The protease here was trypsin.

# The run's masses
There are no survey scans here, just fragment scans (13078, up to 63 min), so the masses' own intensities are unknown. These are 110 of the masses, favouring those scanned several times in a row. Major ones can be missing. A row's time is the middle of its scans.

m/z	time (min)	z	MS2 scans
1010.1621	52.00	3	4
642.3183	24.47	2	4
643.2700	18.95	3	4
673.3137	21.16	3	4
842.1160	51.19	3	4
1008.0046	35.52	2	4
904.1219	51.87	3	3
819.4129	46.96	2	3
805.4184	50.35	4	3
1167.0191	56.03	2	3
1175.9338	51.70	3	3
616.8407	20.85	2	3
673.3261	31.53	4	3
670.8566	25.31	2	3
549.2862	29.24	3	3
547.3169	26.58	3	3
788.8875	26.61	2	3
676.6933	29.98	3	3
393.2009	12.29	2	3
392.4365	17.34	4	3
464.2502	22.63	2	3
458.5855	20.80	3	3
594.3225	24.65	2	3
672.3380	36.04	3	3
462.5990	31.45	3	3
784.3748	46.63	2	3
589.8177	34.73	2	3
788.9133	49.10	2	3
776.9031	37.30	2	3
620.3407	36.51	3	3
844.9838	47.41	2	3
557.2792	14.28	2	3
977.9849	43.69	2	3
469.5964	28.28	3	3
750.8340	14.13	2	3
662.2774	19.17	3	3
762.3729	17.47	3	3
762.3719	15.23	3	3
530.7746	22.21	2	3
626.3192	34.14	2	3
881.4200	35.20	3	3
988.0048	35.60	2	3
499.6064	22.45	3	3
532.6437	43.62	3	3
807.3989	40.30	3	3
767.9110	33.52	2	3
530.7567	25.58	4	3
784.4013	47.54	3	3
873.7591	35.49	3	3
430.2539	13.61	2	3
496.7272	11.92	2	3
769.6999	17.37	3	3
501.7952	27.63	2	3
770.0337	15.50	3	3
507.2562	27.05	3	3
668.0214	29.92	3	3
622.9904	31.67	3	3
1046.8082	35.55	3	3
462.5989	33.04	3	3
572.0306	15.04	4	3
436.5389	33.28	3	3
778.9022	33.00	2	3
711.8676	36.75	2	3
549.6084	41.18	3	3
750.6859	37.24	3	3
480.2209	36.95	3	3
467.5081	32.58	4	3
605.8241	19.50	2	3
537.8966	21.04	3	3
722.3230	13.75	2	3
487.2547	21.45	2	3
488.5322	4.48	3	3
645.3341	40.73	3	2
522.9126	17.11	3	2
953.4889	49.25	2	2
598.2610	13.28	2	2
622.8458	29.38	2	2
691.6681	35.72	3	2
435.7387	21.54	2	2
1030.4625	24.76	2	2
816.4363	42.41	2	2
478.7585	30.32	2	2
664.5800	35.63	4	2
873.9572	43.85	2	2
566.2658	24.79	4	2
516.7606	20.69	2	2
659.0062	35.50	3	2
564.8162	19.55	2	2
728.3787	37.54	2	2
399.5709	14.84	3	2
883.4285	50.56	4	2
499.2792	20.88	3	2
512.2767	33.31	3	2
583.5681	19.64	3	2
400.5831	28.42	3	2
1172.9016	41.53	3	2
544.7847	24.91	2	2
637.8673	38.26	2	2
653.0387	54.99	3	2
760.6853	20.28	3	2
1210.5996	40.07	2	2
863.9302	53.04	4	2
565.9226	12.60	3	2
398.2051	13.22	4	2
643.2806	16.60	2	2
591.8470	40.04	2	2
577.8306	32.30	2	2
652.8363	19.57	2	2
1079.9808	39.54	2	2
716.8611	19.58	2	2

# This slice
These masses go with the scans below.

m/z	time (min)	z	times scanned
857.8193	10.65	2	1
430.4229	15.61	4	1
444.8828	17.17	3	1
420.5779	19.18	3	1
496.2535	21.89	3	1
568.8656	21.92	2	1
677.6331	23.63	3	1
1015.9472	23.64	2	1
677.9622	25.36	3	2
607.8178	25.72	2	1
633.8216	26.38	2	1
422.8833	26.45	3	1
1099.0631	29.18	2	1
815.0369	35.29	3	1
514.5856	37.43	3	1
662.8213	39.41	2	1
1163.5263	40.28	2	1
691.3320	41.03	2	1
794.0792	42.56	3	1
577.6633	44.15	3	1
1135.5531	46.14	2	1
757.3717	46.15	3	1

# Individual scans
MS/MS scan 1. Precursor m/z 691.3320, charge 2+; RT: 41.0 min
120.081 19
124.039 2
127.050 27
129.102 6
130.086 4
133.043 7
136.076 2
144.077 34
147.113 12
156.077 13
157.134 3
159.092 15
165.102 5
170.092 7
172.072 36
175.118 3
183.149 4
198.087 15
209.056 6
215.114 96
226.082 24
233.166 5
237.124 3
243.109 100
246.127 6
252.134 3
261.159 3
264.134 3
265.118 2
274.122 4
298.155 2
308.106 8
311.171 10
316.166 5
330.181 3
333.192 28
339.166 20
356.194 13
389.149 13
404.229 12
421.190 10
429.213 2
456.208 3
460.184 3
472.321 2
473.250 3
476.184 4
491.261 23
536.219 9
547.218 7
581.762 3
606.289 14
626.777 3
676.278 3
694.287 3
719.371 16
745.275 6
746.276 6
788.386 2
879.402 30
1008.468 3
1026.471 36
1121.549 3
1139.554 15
What it could be:
- (+57.02)-NALFC(+57.02)LDSAWK, high
Peak assignments: y1 at 147.113; y2 at 333.192; y3 at 404.229; y4 at 491.261; y5 at 606.289; y6 at 719.371; y7 at 879.402; y8 at 1026.471; y9 at 1139.554; b1 at 172.072; b2 at 243.109; b3 at 356.194; y1-18 at 129.102; y1-17 at 130.086; y2-17 at 316.166; y4-18 at 473.250; y8-18 at 1008.468; y9-18 at 1121.549; b2-17 at 226.082; b3-17 at 339.166; a1 at 144.077; a2 at 215.114; int(LF-28) at 233.166; int(C(+57.02)L-28) at 246.127; int(LF) at 261.159; int(C(+57.02)L) at 274.122; int(FC(+57.02)) at 308.106; int(C(+57.02)LD) at 389.149; int(LFC(+57.02)) at 421.190; int(DSAW) at 460.184; int(C(+57.02)LDS) at 476.184; int(FC(+57.02)LD) at 536.219; imm F at 120.081; imm C(cam) at 133.043; imm W at 159.092

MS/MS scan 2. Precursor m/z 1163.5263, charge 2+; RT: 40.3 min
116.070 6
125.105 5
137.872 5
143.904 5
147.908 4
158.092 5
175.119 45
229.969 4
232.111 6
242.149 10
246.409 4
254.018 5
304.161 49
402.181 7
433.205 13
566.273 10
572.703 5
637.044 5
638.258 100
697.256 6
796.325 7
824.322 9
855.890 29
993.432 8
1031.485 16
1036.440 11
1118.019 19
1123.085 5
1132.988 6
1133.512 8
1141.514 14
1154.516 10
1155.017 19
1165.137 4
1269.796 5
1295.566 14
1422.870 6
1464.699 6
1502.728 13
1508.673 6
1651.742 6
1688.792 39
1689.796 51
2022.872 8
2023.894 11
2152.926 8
What it could be:
- IQC(+57.02)VDGEWTALPVC(+57.02)IEEER with a sodium ion in place of a proton (+21.982 Da) (unlocalised), high
Peak assignments: y1 at 175.119; y2 at 304.161; y3 at 433.205; y8 at 1031.485; y12 at 1502.728; y14 at 1688.792; b2 at 242.149; b3 at 402.181; b5 at 638.258; b7 at 824.322; b11 at 1295.566; y1-17 at 158.092; a7 at 796.325; p-18^2 at 1154.516; p-17^2 at 1155.017; y14 13C at 1689.796

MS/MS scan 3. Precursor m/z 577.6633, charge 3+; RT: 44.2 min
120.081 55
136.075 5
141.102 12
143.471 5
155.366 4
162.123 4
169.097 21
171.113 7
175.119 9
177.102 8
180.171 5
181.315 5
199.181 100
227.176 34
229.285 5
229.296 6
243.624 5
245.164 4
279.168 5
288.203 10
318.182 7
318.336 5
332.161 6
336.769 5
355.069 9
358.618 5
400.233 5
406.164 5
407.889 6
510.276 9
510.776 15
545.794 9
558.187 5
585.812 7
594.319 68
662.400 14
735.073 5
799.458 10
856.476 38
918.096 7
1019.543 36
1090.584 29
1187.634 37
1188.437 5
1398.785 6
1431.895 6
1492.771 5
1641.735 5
What it could be:
- LIIGFPAYGHNFILR, very high
Peak assignments: y1 at 175.119; y2 at 288.203; y5 at 662.400; y6 at 799.458; y6^2 at 400.233; y7 at 856.476; y8 at 1019.543; y8^2 at 510.276; y9 at 1090.584; y9^2 at 545.794; y10 at 1187.634; y10^2 at 594.319; b2 at 227.176; y10-17^2 at 585.812; a2 at 199.181; int(PA-28) at 141.102; int(PA) at 169.097; int(IG) at 171.113; int(IGF) at 318.182; int(PAY) at 332.161; imm F at 120.081; imm Y at 136.075

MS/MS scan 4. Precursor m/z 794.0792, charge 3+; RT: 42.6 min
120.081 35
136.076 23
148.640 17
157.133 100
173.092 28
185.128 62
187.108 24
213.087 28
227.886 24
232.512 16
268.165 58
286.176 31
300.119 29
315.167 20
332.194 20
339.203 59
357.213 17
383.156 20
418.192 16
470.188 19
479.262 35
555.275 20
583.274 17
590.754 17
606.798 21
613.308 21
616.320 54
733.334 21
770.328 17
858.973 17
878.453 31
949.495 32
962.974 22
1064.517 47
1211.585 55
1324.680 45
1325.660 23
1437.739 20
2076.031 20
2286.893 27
What it could be:
- ALTAVSPDSTLLFN(+0.98)AYVHFQGK, very high
Peak assignments: y3 at 332.194; y4 at 479.262; y5 at 616.320; y7 at 878.453; y8 at 949.495; y9 at 1064.517; y10 at 1211.585; y11 at 1324.680; y17^2 at 962.974; b2 at 185.128; b3 at 286.176; b4 at 357.213; y2-17 at 187.108; y3-17 at 315.167; b3-18 at 268.165; b4-18 at 339.203; a2 at 157.133; int(TA) at 173.092; int(PD) at 213.087; int(SPD) at 300.119; imm F at 120.081; imm Y at 136.076

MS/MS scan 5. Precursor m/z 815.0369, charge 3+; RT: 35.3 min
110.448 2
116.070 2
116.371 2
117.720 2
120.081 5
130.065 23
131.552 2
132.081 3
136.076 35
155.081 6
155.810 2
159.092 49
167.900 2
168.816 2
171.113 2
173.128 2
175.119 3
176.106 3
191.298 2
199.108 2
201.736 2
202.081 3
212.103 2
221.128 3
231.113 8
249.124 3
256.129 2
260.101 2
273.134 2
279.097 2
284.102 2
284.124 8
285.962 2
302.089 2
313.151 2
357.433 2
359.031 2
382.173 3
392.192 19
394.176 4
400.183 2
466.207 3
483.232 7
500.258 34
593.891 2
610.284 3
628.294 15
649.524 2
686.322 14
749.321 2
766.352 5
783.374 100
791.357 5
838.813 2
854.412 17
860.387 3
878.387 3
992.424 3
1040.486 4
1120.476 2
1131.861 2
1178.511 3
What it could be:
- FTYPTGGSLDYSNWAPGEPNNR, high
Peak assignments: y1 at 175.119; y4 at 500.258; y6 at 686.322; y7 at 783.374; y7^2 at 392.192; y8 at 854.412; y9 at 1040.486; y15^2 at 860.387; b2 at 249.124; b5 at 610.284; y4-17 at 483.232; y7-17 at 766.352; b2-18 at 231.113; b3-18 at 394.176; a2 at 221.128; int(PG) at 155.081; int(PT-28) at 171.113; int(PT) at 199.108; int(SN) at 202.081; int(PN) at 212.103; int(PTG) at 256.129; int(DY) at 279.097; int(PGE) at 284.124; int(PTGG) at 313.151; int(PTGGS) at 400.183; imm F at 120.081; imm Y at 136.076; imm W at 159.092

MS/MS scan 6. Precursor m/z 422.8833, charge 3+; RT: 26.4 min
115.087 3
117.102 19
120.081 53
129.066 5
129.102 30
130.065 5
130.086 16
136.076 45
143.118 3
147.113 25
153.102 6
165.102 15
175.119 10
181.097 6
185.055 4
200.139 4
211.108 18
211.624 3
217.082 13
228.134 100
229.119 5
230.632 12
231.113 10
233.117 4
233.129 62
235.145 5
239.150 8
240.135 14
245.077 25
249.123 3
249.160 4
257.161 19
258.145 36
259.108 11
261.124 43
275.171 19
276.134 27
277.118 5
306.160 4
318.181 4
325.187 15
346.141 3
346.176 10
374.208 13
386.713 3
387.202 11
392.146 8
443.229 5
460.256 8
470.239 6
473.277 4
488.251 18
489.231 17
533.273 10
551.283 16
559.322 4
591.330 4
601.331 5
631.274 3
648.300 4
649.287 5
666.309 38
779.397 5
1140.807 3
What it could be:
- VQPYLDEFQK, very high
Peak assignments: y1 at 147.113; y2 at 275.171; y3^2 at 211.624; y4 at 551.283; y5 at 666.309; y6 at 779.397; b2 at 228.134; b3 at 325.187; b4 at 488.251; b5 at 601.331; y1-18 at 129.102; y1-17 at 130.086; y2-18 at 257.161; y2-17 at 258.145; y4-18 at 533.273; y5-18 at 648.300; y5-17 at 649.287; b2-17 at 211.108; b4-18 at 470.239; a2 at 200.139; a4 at 460.256; int(DE-28) at 217.082; int(LD) at 229.119; int(PY-28) at 233.129; int(DE) at 245.077; int(EF-28) at 249.123; int(EF-18) at 259.108; int(PY) at 261.124; int(FQ) at 276.134; int(EF) at 277.118; int(PYL) at 374.208; int(DEF) at 392.146; int(PYLD) at 489.231; imm F at 120.081; imm Y at 136.076

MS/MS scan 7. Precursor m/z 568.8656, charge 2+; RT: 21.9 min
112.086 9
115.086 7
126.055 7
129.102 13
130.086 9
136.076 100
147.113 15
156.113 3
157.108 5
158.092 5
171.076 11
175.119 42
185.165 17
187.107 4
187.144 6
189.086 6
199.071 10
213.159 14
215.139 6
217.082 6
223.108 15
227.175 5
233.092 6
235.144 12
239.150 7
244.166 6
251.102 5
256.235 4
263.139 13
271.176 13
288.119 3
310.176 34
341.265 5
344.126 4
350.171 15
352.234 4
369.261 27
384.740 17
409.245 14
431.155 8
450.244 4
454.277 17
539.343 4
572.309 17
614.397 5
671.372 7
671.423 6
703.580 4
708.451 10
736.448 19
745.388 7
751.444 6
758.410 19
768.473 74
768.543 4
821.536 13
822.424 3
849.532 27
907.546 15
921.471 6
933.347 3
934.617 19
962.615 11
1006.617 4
What it could be:
- LVRPGGGVLLR, very high
Peak assignments: y1 at 175.119; y6 at 614.397; y7 at 671.423; y8 at 768.473; y8^2 at 384.740; b2 at 213.159; b3 at 369.261; b8 at 736.448; b9 at 849.532; b10 at 962.615; y1-18 at 157.108; y1-17 at 158.092; y2-17 at 271.176; y8-17 at 751.444; y9-17 at 907.546; y9-17^2 at 454.277; y10-17 at 1006.617; b3-17 at 352.234; a2 at 185.165; a3 at 341.265; a8 at 708.451; a9 at 821.536; a10 at 934.617; int(LL) at 227.175; imm R-17 at 112.086

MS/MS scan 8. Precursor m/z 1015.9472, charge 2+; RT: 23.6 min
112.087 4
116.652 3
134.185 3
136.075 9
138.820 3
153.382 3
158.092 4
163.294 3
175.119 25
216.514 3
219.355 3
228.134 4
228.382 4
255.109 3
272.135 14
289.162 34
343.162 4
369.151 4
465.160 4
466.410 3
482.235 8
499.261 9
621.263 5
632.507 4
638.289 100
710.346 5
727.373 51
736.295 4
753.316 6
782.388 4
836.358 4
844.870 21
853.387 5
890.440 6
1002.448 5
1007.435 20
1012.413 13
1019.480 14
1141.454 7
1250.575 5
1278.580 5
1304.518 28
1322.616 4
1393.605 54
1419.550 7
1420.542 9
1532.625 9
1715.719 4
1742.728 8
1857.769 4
What it could be:
- LNDRLDYEC(+57.02)VDGYENR, very high
Peak assignments: y1 at 175.119; y2 at 289.162; y5 at 638.289; y6 at 753.316; y8 at 1012.413; y9 at 1141.454; y10 at 1304.518; y11 at 1419.550; y12 at 1532.625; y13^2 at 844.870; b2 at 228.134; b3 at 343.162; b4 at 499.261; b6 at 727.373; b7 at 890.440; b8 at 1019.480; b10 at 1278.580; b11 at 1393.605; b14 at 1742.728; y1-17 at 158.092; y2-17 at 272.135; y5-17 at 621.263; y6-17 at 736.295; y13-17^2 at 836.358; b4-17 at 482.235; b6-17 at 710.346; b8-17 at 1002.448; a10 at 1250.575; p-17^2 at 1007.435; int(DGYE) at 465.160; imm R-17 at 112.087; imm Y at 136.075; y11 13C at 1420.542

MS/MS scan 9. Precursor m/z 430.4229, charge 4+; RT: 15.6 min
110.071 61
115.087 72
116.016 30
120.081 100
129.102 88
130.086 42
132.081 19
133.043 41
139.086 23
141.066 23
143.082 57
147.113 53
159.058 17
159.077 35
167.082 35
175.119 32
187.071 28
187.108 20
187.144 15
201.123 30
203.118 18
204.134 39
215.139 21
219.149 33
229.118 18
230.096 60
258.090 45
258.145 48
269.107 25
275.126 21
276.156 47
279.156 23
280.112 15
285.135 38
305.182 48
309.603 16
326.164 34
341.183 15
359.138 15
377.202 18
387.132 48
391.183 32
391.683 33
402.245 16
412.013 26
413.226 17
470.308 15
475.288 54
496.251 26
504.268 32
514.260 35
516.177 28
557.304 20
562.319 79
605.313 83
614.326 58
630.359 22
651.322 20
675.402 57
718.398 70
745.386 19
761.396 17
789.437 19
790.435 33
What it could be:
- (+26.02)-C(+57.02)AEENC(+57.02)FMHHTEK, high
Peak assignments: y1 at 147.113; y2 at 276.156; y3 at 377.202; y4 at 514.260; y5 at 651.322; y5^2 at 326.164; y6^2 at 391.683; b2 at 258.090; b3 at 387.132; b4 at 516.177; y1-18 at 129.102; y1-17 at 130.086; y2-18 at 258.145; y4-18 at 496.251; a1 at 159.058; a2 at 230.096; a3 at 359.138; imm H at 110.071; imm F at 120.081; imm C(cam) at 133.043

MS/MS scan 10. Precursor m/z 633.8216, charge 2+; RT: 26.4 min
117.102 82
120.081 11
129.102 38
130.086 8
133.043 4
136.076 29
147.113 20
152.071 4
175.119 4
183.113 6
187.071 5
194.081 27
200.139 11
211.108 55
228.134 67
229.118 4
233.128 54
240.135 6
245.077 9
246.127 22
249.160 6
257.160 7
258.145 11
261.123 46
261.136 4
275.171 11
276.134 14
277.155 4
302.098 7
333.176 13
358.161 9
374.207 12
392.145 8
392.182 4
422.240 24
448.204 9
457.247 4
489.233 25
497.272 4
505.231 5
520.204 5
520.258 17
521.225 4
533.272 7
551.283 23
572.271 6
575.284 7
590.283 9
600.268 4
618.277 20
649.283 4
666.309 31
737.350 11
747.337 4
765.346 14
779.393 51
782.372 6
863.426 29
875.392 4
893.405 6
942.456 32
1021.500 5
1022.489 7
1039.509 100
Same neutral mass as scan 6, in a different charge state and at about the same time. The peaks in common include scan 6's b2, y1, y2, y4, y5 and y6.
What it could be:
- VQPYLDEFQK, very high
Peak assignments: y1 at 147.113; y2 at 275.171; y3 at 422.240; y4 at 551.283; y5 at 666.309; y6 at 779.393; y7 at 942.456; y8 at 1039.509; y8^2 at 520.258; b2 at 228.134; y1-18 at 129.102; y1-17 at 130.086; y2-18 at 257.160; y2-17 at 258.145; y4-18 at 533.272; y5-17 at 649.283; y8-18 at 1021.500; y8-17 at 1022.489; y9-18^2 at 575.284; b2-17 at 211.108; a2 at 200.139; int(LD) at 229.118; int(PY-28) at 233.128; int(DE) at 245.077; int(YL-28) at 249.160; int(PY) at 261.123; int(FQ) at 276.134; int(YL) at 277.155; int(LDE) at 358.161; int(PYL) at 374.207; int(DEF) at 392.145; int(YLD) at 392.182; int(PYLD) at 489.233; int(LDEF) at 505.231; int(DEFQ) at 520.204; int(YLDE) at 521.225; int(PYLDE) at 618.277; int(PYLDEF) at 765.346; imm F at 120.081; imm Y at 136.076

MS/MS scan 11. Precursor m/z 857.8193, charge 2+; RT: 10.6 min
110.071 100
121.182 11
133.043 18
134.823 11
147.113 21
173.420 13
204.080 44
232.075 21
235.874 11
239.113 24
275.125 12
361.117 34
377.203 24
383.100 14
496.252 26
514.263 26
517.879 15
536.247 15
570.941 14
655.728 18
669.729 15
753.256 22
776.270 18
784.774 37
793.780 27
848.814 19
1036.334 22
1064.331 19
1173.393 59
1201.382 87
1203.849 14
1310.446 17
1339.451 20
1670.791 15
Against scan 9, the neutral mass is about 4.04 Da lighter. Recurring here: that scan's y1, y3 and y4.
What it could be:
- C(+57.02)AEENC(+57.02)FMHHTEK and a sodium ion in place of a proton (+21.982 Da), position not fixed by the fragments, high
Peak assignments: y1 at 147.113; y3 at 377.203; y4 at 514.263; b2 at 232.075; b3 at 361.117; b8 at 1064.331; b9 at 1201.382; b10^2 at 669.729; b12^2 at 784.774; y4-18 at 496.252; b12-17^2 at 776.270; a1 at 133.043; a2 at 204.080; a8 at 1036.334; a9 at 1173.393; p-18^2 at 848.814; int(HT) at 239.113; int(HH) at 275.125; imm H at 110.071

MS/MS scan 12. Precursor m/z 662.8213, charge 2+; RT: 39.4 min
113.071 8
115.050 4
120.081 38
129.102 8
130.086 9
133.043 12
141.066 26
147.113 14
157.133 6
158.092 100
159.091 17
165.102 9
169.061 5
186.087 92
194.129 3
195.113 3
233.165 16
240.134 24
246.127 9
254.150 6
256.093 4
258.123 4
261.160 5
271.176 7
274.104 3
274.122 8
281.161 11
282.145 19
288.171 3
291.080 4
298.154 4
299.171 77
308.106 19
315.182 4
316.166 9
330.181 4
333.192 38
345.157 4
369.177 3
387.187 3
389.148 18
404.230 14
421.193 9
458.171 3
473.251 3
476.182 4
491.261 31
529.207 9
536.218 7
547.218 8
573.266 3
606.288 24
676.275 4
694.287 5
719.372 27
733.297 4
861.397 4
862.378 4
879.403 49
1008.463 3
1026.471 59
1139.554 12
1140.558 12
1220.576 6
Compared with scan 1, the neutral mass is about 57.02 Da lighter. Recurring here: scan 1's y2, y3, y4, y5, y6, y7, y8 and y9. Shifted by that mass: that scan's b2 to 186.087, b3 to 299.171.
What it could be:
- NALFC(+57.02)LDSAWK, very high
Peak assignments: y1 at 147.113; y2 at 333.192; y3 at 404.230; y4 at 491.261; y5 at 606.288; y6 at 719.372; y7 at 879.403; y8 at 1026.471; y9 at 1139.554; b2 at 186.087; b3 at 299.171; y1-18 at 129.102; y1-17 at 130.086; y2-18 at 315.182; y2-17 at 316.166; y4-18 at 473.251; y7-18 at 861.397; y7-17 at 862.378; y8-18 at 1008.463; b2-17 at 169.061; b3-18 at 281.161; b3-17 at 282.145; a2 at 158.092; a3 at 271.176; int(LF-28) at 233.165; int(C(+57.02)L-28) at 246.127; int(DSA-18) at 256.093; int(AW) at 258.123; int(LF) at 261.160; int(DSA) at 274.104; int(C(+57.02)L) at 274.122; int(FC(+57.02)) at 308.106; int(SAW) at 345.157; int(LDSA) at 387.187; int(C(+57.02)LD) at 389.148; int(LFC(+57.02)) at 421.193; int(C(+57.02)LDS) at 476.182; int(FC(+57.02)LD) at 536.218; imm F at 120.081; imm C(cam) at 133.043; imm W at 159.091; y9 13C at 1140.558

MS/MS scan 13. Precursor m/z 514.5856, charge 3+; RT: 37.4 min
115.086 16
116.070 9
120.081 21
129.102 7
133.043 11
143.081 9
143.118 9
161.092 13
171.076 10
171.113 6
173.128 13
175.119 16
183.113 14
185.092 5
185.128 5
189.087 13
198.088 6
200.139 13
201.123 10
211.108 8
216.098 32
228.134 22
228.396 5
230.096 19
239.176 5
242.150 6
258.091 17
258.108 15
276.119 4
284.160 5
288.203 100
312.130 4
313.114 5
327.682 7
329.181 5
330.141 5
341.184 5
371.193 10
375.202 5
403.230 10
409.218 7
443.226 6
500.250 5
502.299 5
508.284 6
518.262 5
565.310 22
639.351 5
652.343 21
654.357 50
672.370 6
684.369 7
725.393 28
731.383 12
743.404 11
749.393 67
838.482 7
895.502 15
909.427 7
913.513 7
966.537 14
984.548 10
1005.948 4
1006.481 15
What it could be:
- STSLFPC(+57.02)PSGVFSR, very high
Peak assignments: y1 at 175.119; y3 at 409.218; y4 at 508.284; y5 at 565.310; y6 at 652.343; y7 at 749.393; y7^2 at 375.202; y8 at 909.427; y9 at 1006.481; b2 at 189.087; b3 at 276.119; y7-18 at 731.383; b2-18 at 171.076; b3-18 at 258.108; b4-18 at 371.193; b5-18 at 518.262; a2 at 161.092; int(PSGV) at 341.184; imm F at 120.081; imm C(cam) at 133.043

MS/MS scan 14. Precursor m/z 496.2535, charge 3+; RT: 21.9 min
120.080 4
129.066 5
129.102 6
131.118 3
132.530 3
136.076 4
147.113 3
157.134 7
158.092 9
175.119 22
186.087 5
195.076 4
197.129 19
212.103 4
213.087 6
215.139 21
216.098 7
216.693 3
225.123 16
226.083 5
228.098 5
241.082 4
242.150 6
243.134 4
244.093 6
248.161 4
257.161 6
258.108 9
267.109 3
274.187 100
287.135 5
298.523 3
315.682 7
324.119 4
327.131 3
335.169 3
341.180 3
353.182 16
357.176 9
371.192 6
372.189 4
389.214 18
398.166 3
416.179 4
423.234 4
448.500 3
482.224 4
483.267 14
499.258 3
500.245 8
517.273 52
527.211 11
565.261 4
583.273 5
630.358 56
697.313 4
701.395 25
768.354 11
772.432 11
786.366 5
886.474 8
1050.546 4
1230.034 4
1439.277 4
What it could be:
- ELQETNAALQDVR, very high
Peak assignments: y1 at 175.119; y2 at 274.187; y3 at 389.214; y4 at 517.273; y5 at 630.358; y5^2 at 315.682; y6 at 701.395; y7 at 772.432; y8 at 886.474; b2 at 243.134; b3 at 371.192; b7 at 786.366; y1-17 at 158.092; y2-17 at 257.161; y3-17 at 372.189; y4-18 at 499.258; b2-18 at 225.123; b3-18 at 353.182; b4-18 at 482.224; b5-18 at 583.273; b6-18 at 697.313; b7-18 at 768.354; a2 at 215.139; int(NA) at 186.087; int(TN) at 216.098; int(LQ) at 242.150; int(QD) at 244.093; int(QE) at 258.108; int(TNA) at 287.135; int(LQD) at 357.176; int(ETNA) at 416.179

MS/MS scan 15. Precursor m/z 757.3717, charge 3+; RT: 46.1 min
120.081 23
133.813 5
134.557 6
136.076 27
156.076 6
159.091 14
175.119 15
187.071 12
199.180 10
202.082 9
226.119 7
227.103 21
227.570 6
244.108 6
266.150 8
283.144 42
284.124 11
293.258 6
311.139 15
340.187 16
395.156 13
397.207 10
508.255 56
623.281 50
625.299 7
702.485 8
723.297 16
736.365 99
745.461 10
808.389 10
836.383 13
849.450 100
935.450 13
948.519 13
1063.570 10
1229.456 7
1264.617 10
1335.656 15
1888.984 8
What it could be:
- FYEGPELVADSNVILDTTMR, very high
Peak assignments: y1 at 175.119; y4 at 508.255; y5 at 623.281; y6 at 736.365; y7 at 849.450; y8 at 948.519; y11 at 1264.617; y12 at 1335.656; b2 at 311.139; b6 at 723.297; b7 at 836.383; b8 at 935.450; a2 at 283.144; a7 at 808.389; int(EG) at 187.071; int(SN) at 202.082; int(PE) at 227.103; int(EGP) at 284.124; int(PEL) at 340.187; int(GPEL) at 397.207; imm F at 120.081; imm Y at 136.076

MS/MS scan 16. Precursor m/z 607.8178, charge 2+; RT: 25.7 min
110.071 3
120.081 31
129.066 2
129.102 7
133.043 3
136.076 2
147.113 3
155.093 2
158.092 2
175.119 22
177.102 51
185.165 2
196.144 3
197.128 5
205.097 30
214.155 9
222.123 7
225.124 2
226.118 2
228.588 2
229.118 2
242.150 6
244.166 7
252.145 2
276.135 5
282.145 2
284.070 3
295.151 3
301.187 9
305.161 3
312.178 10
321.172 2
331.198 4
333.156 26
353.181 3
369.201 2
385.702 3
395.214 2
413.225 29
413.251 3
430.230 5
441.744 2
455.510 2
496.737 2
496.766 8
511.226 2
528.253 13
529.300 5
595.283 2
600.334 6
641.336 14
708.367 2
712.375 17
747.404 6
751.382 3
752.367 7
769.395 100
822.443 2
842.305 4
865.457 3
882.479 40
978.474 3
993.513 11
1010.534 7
What it could be:
- GFQLGALDTHR, very high
Peak assignments: y1 at 175.119; y2 at 312.178; y3 at 413.225; y4 at 528.253; y5 at 641.336; y5^2 at 321.172; y6 at 712.375; y7 at 769.395; y8 at 882.479; y8^2 at 441.744; y9 at 1010.534; b2 at 205.097; b3 at 333.156; y1-17 at 158.092; y2-17 at 295.151; y3-18 at 395.214; y4-17 at 511.226; y7-18 at 751.382; y7-17 at 752.367; y8-17 at 865.457; y9-17 at 993.513; y9-18^2 at 496.766; a2 at 177.102; a3 at 305.161; int(GA) at 129.066; int(QL-28) at 214.155; int(LD) at 229.118; int(QL) at 242.150; int(FQ) at 276.135; imm H at 110.071; imm F at 120.081

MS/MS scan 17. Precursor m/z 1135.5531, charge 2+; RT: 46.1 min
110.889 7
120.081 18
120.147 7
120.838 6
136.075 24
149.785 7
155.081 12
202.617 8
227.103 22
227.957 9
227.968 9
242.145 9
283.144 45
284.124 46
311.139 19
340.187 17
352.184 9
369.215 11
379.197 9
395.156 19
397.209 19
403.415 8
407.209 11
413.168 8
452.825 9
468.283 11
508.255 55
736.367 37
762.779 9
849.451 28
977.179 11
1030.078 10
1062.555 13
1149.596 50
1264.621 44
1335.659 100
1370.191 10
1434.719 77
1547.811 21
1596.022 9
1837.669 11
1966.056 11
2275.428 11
The same neutral mass as scan 15, at another charge and at about the same time. Shared peaks include scan 15's b2, y4, y6, y7, y11 and y12.
What it could be:
- FYEGPELVADSNVILDTTMR, very high
Peak assignments: y3 at 407.209; y4 at 508.255; y6 at 736.367; y7 at 849.451; y9 at 1062.555; y10 at 1149.596; y11 at 1264.621; y12 at 1335.659; y13 at 1434.719; y14 at 1547.811; b2 at 311.139; a2 at 283.144; int(GP) at 155.081; int(PE) at 227.103; int(EGP) at 284.124; int(PEL) at 340.187; int(GPEL) at 397.209; int(EGPE) at 413.168; imm F at 120.081; imm Y at 136.075

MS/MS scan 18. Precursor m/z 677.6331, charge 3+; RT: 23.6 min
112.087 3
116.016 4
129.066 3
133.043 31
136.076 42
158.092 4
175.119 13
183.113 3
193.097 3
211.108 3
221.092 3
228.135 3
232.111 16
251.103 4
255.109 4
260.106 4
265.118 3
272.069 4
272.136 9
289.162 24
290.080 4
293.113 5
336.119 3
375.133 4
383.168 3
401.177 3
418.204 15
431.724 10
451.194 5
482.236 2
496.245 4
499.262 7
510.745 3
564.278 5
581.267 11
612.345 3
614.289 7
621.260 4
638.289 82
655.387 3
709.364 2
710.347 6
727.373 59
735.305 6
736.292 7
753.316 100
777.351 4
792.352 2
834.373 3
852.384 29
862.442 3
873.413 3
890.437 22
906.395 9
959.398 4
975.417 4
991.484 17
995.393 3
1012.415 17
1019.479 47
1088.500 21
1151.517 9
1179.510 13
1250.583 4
Same neutral mass as scan 8, in a different charge state and at about the same time. The peaks in common include that scan's b6, b7, b8, y1, y2, y5, y6 and y8.
What it could be:
- LNDRLDYEC(+57.02)VDGYENR, very high
Peak assignments: y1 at 175.119; y2 at 289.162; y3 at 418.204; y4 at 581.267; y5 at 638.289; y6 at 753.316; y7 at 852.384; y8 at 1012.415; y15^2 at 959.398; b2 at 228.135; b4 at 499.262; b5 at 612.345; b6 at 727.373; b7 at 890.437; b8 at 1019.479; b9 at 1179.510; y1-17 at 158.092; y2-17 at 272.136; y3-17 at 401.177; y5-17 at 621.260; y6-18 at 735.305; y6-17 at 736.292; y7-18 at 834.373; y8-17 at 995.393; b2-17 at 211.108; b4-17 at 482.236; b6-18 at 709.364; b6-17 at 710.347; b7-17 at 873.413; a7 at 862.442; a8 at 991.484; a9 at 1151.517; int(GY-28) at 193.097; int(GY) at 221.092; int(C(+57.02)V-28) at 232.111; int(C(+57.02)V) at 260.106; int(YE-28) at 265.118; int(EC(+57.02)-18) at 272.069; int(EC(+57.02)) at 290.080; int(YE) at 293.113; int(DGY) at 336.119; int(C(+57.02)VD) at 375.133; imm R-17 at 112.087; imm C(cam) at 133.043; imm Y at 136.076

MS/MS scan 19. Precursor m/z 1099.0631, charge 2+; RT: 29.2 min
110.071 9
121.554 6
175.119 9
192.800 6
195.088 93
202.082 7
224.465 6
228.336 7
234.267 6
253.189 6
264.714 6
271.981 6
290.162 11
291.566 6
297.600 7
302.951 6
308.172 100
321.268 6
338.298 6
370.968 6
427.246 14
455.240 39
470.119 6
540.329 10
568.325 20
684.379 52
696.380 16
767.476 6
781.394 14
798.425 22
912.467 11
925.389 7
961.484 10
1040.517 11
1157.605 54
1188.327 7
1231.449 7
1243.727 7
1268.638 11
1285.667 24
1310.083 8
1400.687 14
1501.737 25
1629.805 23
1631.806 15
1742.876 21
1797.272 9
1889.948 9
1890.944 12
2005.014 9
What it could be:
- GHLFLQTDQPVYNPGQQVR, very high
Peak assignments: y1 at 175.119; y6 at 684.379; y7 at 798.425; y8 at 961.484; y10 at 1157.605; y11 at 1285.667; y12 at 1400.687; y13 at 1501.737; y14 at 1629.805; y15 at 1742.876; y16 at 1889.948; b2 at 195.088; b3 at 308.172; b4 at 455.240; b5 at 568.325; b6 at 696.380; b9 at 1040.517; y7-17 at 781.394; y11-17 at 1268.638; b3-18 at 290.162; a4 at 427.246; a5 at 540.329; imm H at 110.071; y16 13C at 1890.944

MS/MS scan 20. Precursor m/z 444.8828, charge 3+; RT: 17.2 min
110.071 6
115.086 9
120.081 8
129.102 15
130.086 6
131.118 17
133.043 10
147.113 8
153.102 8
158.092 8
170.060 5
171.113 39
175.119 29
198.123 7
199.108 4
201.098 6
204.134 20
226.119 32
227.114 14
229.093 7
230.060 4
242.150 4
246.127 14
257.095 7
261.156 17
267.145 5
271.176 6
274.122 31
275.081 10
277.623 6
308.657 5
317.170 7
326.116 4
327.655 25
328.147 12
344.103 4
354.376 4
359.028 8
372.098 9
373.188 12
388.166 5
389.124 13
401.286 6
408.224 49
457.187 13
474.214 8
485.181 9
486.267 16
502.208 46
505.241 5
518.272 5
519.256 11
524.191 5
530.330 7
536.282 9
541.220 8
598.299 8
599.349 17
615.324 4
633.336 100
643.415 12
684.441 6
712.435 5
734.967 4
What it could be:
- LC(+57.02)NNPTPQFGGK, very high
Peak assignments: y1 at 147.113; y2 at 204.134; y3 at 261.156; y4 at 408.224; y5 at 536.282; y6 at 633.336; y6^2 at 317.170; b2 at 274.122; b3 at 388.166; b4 at 502.208; y1-18 at 129.102; y1-17 at 130.086; y5-17 at 519.256; y6-17^2 at 308.657; b4-17 at 485.181; a2 at 246.127; a4 at 474.214; int(PT-28) at 171.113; int(PQ-28) at 198.123; int(PT) at 199.108; int(NN-28) at 201.098; int(PQ) at 226.119; int(NN) at 229.093; int(C(+57.02)N) at 275.081; int(PQF) at 373.188; int(C(+57.02)NN) at 389.124; imm F at 120.081; imm C(cam) at 133.043

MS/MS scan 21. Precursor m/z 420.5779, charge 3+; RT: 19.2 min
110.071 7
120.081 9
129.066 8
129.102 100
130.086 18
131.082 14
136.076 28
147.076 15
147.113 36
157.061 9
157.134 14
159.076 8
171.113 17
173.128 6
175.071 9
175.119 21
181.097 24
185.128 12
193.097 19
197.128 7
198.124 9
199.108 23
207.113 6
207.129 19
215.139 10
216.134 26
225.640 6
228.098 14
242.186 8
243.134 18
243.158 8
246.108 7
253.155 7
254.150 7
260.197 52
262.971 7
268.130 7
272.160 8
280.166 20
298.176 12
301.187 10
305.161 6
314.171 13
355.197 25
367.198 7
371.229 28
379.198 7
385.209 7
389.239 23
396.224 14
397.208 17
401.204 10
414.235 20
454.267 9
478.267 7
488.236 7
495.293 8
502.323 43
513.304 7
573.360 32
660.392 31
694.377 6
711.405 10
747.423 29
What it could be:
- SKPTVSSAIELK, very high
Peak assignments: y1 at 147.113; y2 at 260.197; y3 at 389.239; y4 at 502.323; y5 at 573.360; y6 at 660.392; y7 at 747.423; b2 at 216.134; b4 at 414.235; b5 at 513.304; y1-18 at 129.102; y1-17 at 130.086; y2-18 at 242.186; y3-18 at 371.229; b2-18 at 198.124; b2-17 at 199.108; b4-18 at 396.224; b4-17 at 397.208; b5-18 at 495.293; int(SA-28) at 131.082; int(SS-28) at 147.076; int(SS-18) at 157.061; int(AI-28) at 157.134; int(SA) at 159.076; int(SS) at 175.071; int(AI) at 185.128; int(IE-28) at 215.139; int(SSA-18) at 228.098; int(IE) at 243.134; int(SSA) at 246.108; int(SAI-18) at 254.150; int(SAI) at 272.160; int(PTV-18) at 280.166; int(PTV) at 298.176; int(AIE) at 314.171; int(PTVS) at 385.209; int(SAIE) at 401.204

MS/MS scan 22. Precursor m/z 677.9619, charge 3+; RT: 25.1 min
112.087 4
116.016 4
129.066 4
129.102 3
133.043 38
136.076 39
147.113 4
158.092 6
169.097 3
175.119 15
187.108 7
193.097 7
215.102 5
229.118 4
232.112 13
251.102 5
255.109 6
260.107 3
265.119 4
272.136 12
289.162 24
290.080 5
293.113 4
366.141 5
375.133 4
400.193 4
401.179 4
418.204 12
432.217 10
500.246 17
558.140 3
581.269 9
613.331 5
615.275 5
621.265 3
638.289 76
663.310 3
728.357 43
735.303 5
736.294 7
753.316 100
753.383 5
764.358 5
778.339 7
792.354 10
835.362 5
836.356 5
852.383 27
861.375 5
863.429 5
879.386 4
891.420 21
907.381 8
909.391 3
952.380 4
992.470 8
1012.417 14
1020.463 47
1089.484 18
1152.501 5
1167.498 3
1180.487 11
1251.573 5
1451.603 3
Against scan 8, the neutral mass is about 0.98 Da heavier. The peaks in common include scan 8's y1, y2, y5, y6 and y8. Moved by the same mass: scan 8's b2 to 229.118, b4 to 500.246, b6 to 728.357, b7 to 891.420, b8 to 1020.463.
What it could be:
- LN(+0.98)DRLDYEC(+57.02)VDGYENR, high
Peak assignments: y1 at 175.119; y2 at 289.162; y3 at 418.204; y4 at 581.269; y5 at 638.289; y6 at 753.316; y7 at 852.383; y8 at 1012.417; b2 at 229.118; b4 at 500.246; b5 at 613.331; b6 at 728.357; b7 at 891.420; b8 at 1020.463; b9 at 1180.487; b12 at 1451.603; y1-17 at 158.092; y2-17 at 272.136; y3-18 at 400.193; y3-17 at 401.179; y5-17 at 621.265; y6-18 at 735.303; y6-17 at 736.294; y7-17 at 835.362; y13-17^2 at 836.356; a7 at 863.429; a8 at 992.470; a9 at 1152.501; int(VD-28) at 187.108; int(VD) at 215.102; int(C(+57.02)V-28) at 232.112; int(C(+57.02)V) at 260.107; int(YE-28) at 265.119; int(EC(+57.02)) at 290.080; int(YE) at 293.113; int(C(+57.02)VD) at 375.133; imm R-17 at 112.087; imm C(cam) at 133.043; imm Y at 136.076

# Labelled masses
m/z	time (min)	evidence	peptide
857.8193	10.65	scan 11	C(+57.02)AEENC(+57.02)FMHHTEK and a sodium ion in place of a proton (+21.982 Da), position not fixed by the fragments
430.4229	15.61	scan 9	(+26.02)-C(+57.02)AEENC(+57.02)FMHHTEK
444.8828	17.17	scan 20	LC(+57.02)NNPTPQFGGK
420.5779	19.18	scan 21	SKPTVSSAIELK
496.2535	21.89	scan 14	ELQETNAALQDVR
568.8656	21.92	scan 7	LVRPGGGVLLR
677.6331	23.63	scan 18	LNDRLDYEC(+57.02)VDGYENR
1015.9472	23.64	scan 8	LNDRLDYEC(+57.02)VDGYENR
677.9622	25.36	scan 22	LN(+0.98)DRLDYEC(+57.02)VDGYENR
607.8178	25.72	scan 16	GFQLGALDTHR
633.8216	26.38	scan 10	VQPYLDEFQK
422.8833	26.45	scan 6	VQPYLDEFQK
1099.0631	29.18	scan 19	GHLFLQTDQPVYNPGQQVR
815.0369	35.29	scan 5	FTYPTGGSLDYSNWAPGEPNNR
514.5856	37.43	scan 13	STSLFPC(+57.02)PSGVFSR
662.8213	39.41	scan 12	NALFC(+57.02)LDSAWK
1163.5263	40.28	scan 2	IQC(+57.02)VDGEWTALPVC(+57.02)IEEER plus a sodium ion in place of a proton (+21.982 Da), site not determined
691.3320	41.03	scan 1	(+57.02)-NALFC(+57.02)LDSAWK
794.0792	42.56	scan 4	ALTAVSPDSTLLFN(+0.98)AYVHFQGK
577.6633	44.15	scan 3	LIIGFPAYGHNFILR
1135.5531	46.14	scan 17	FYEGPELVADSNVILDTTMR
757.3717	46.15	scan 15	FYEGPELVADSNVILDTTMR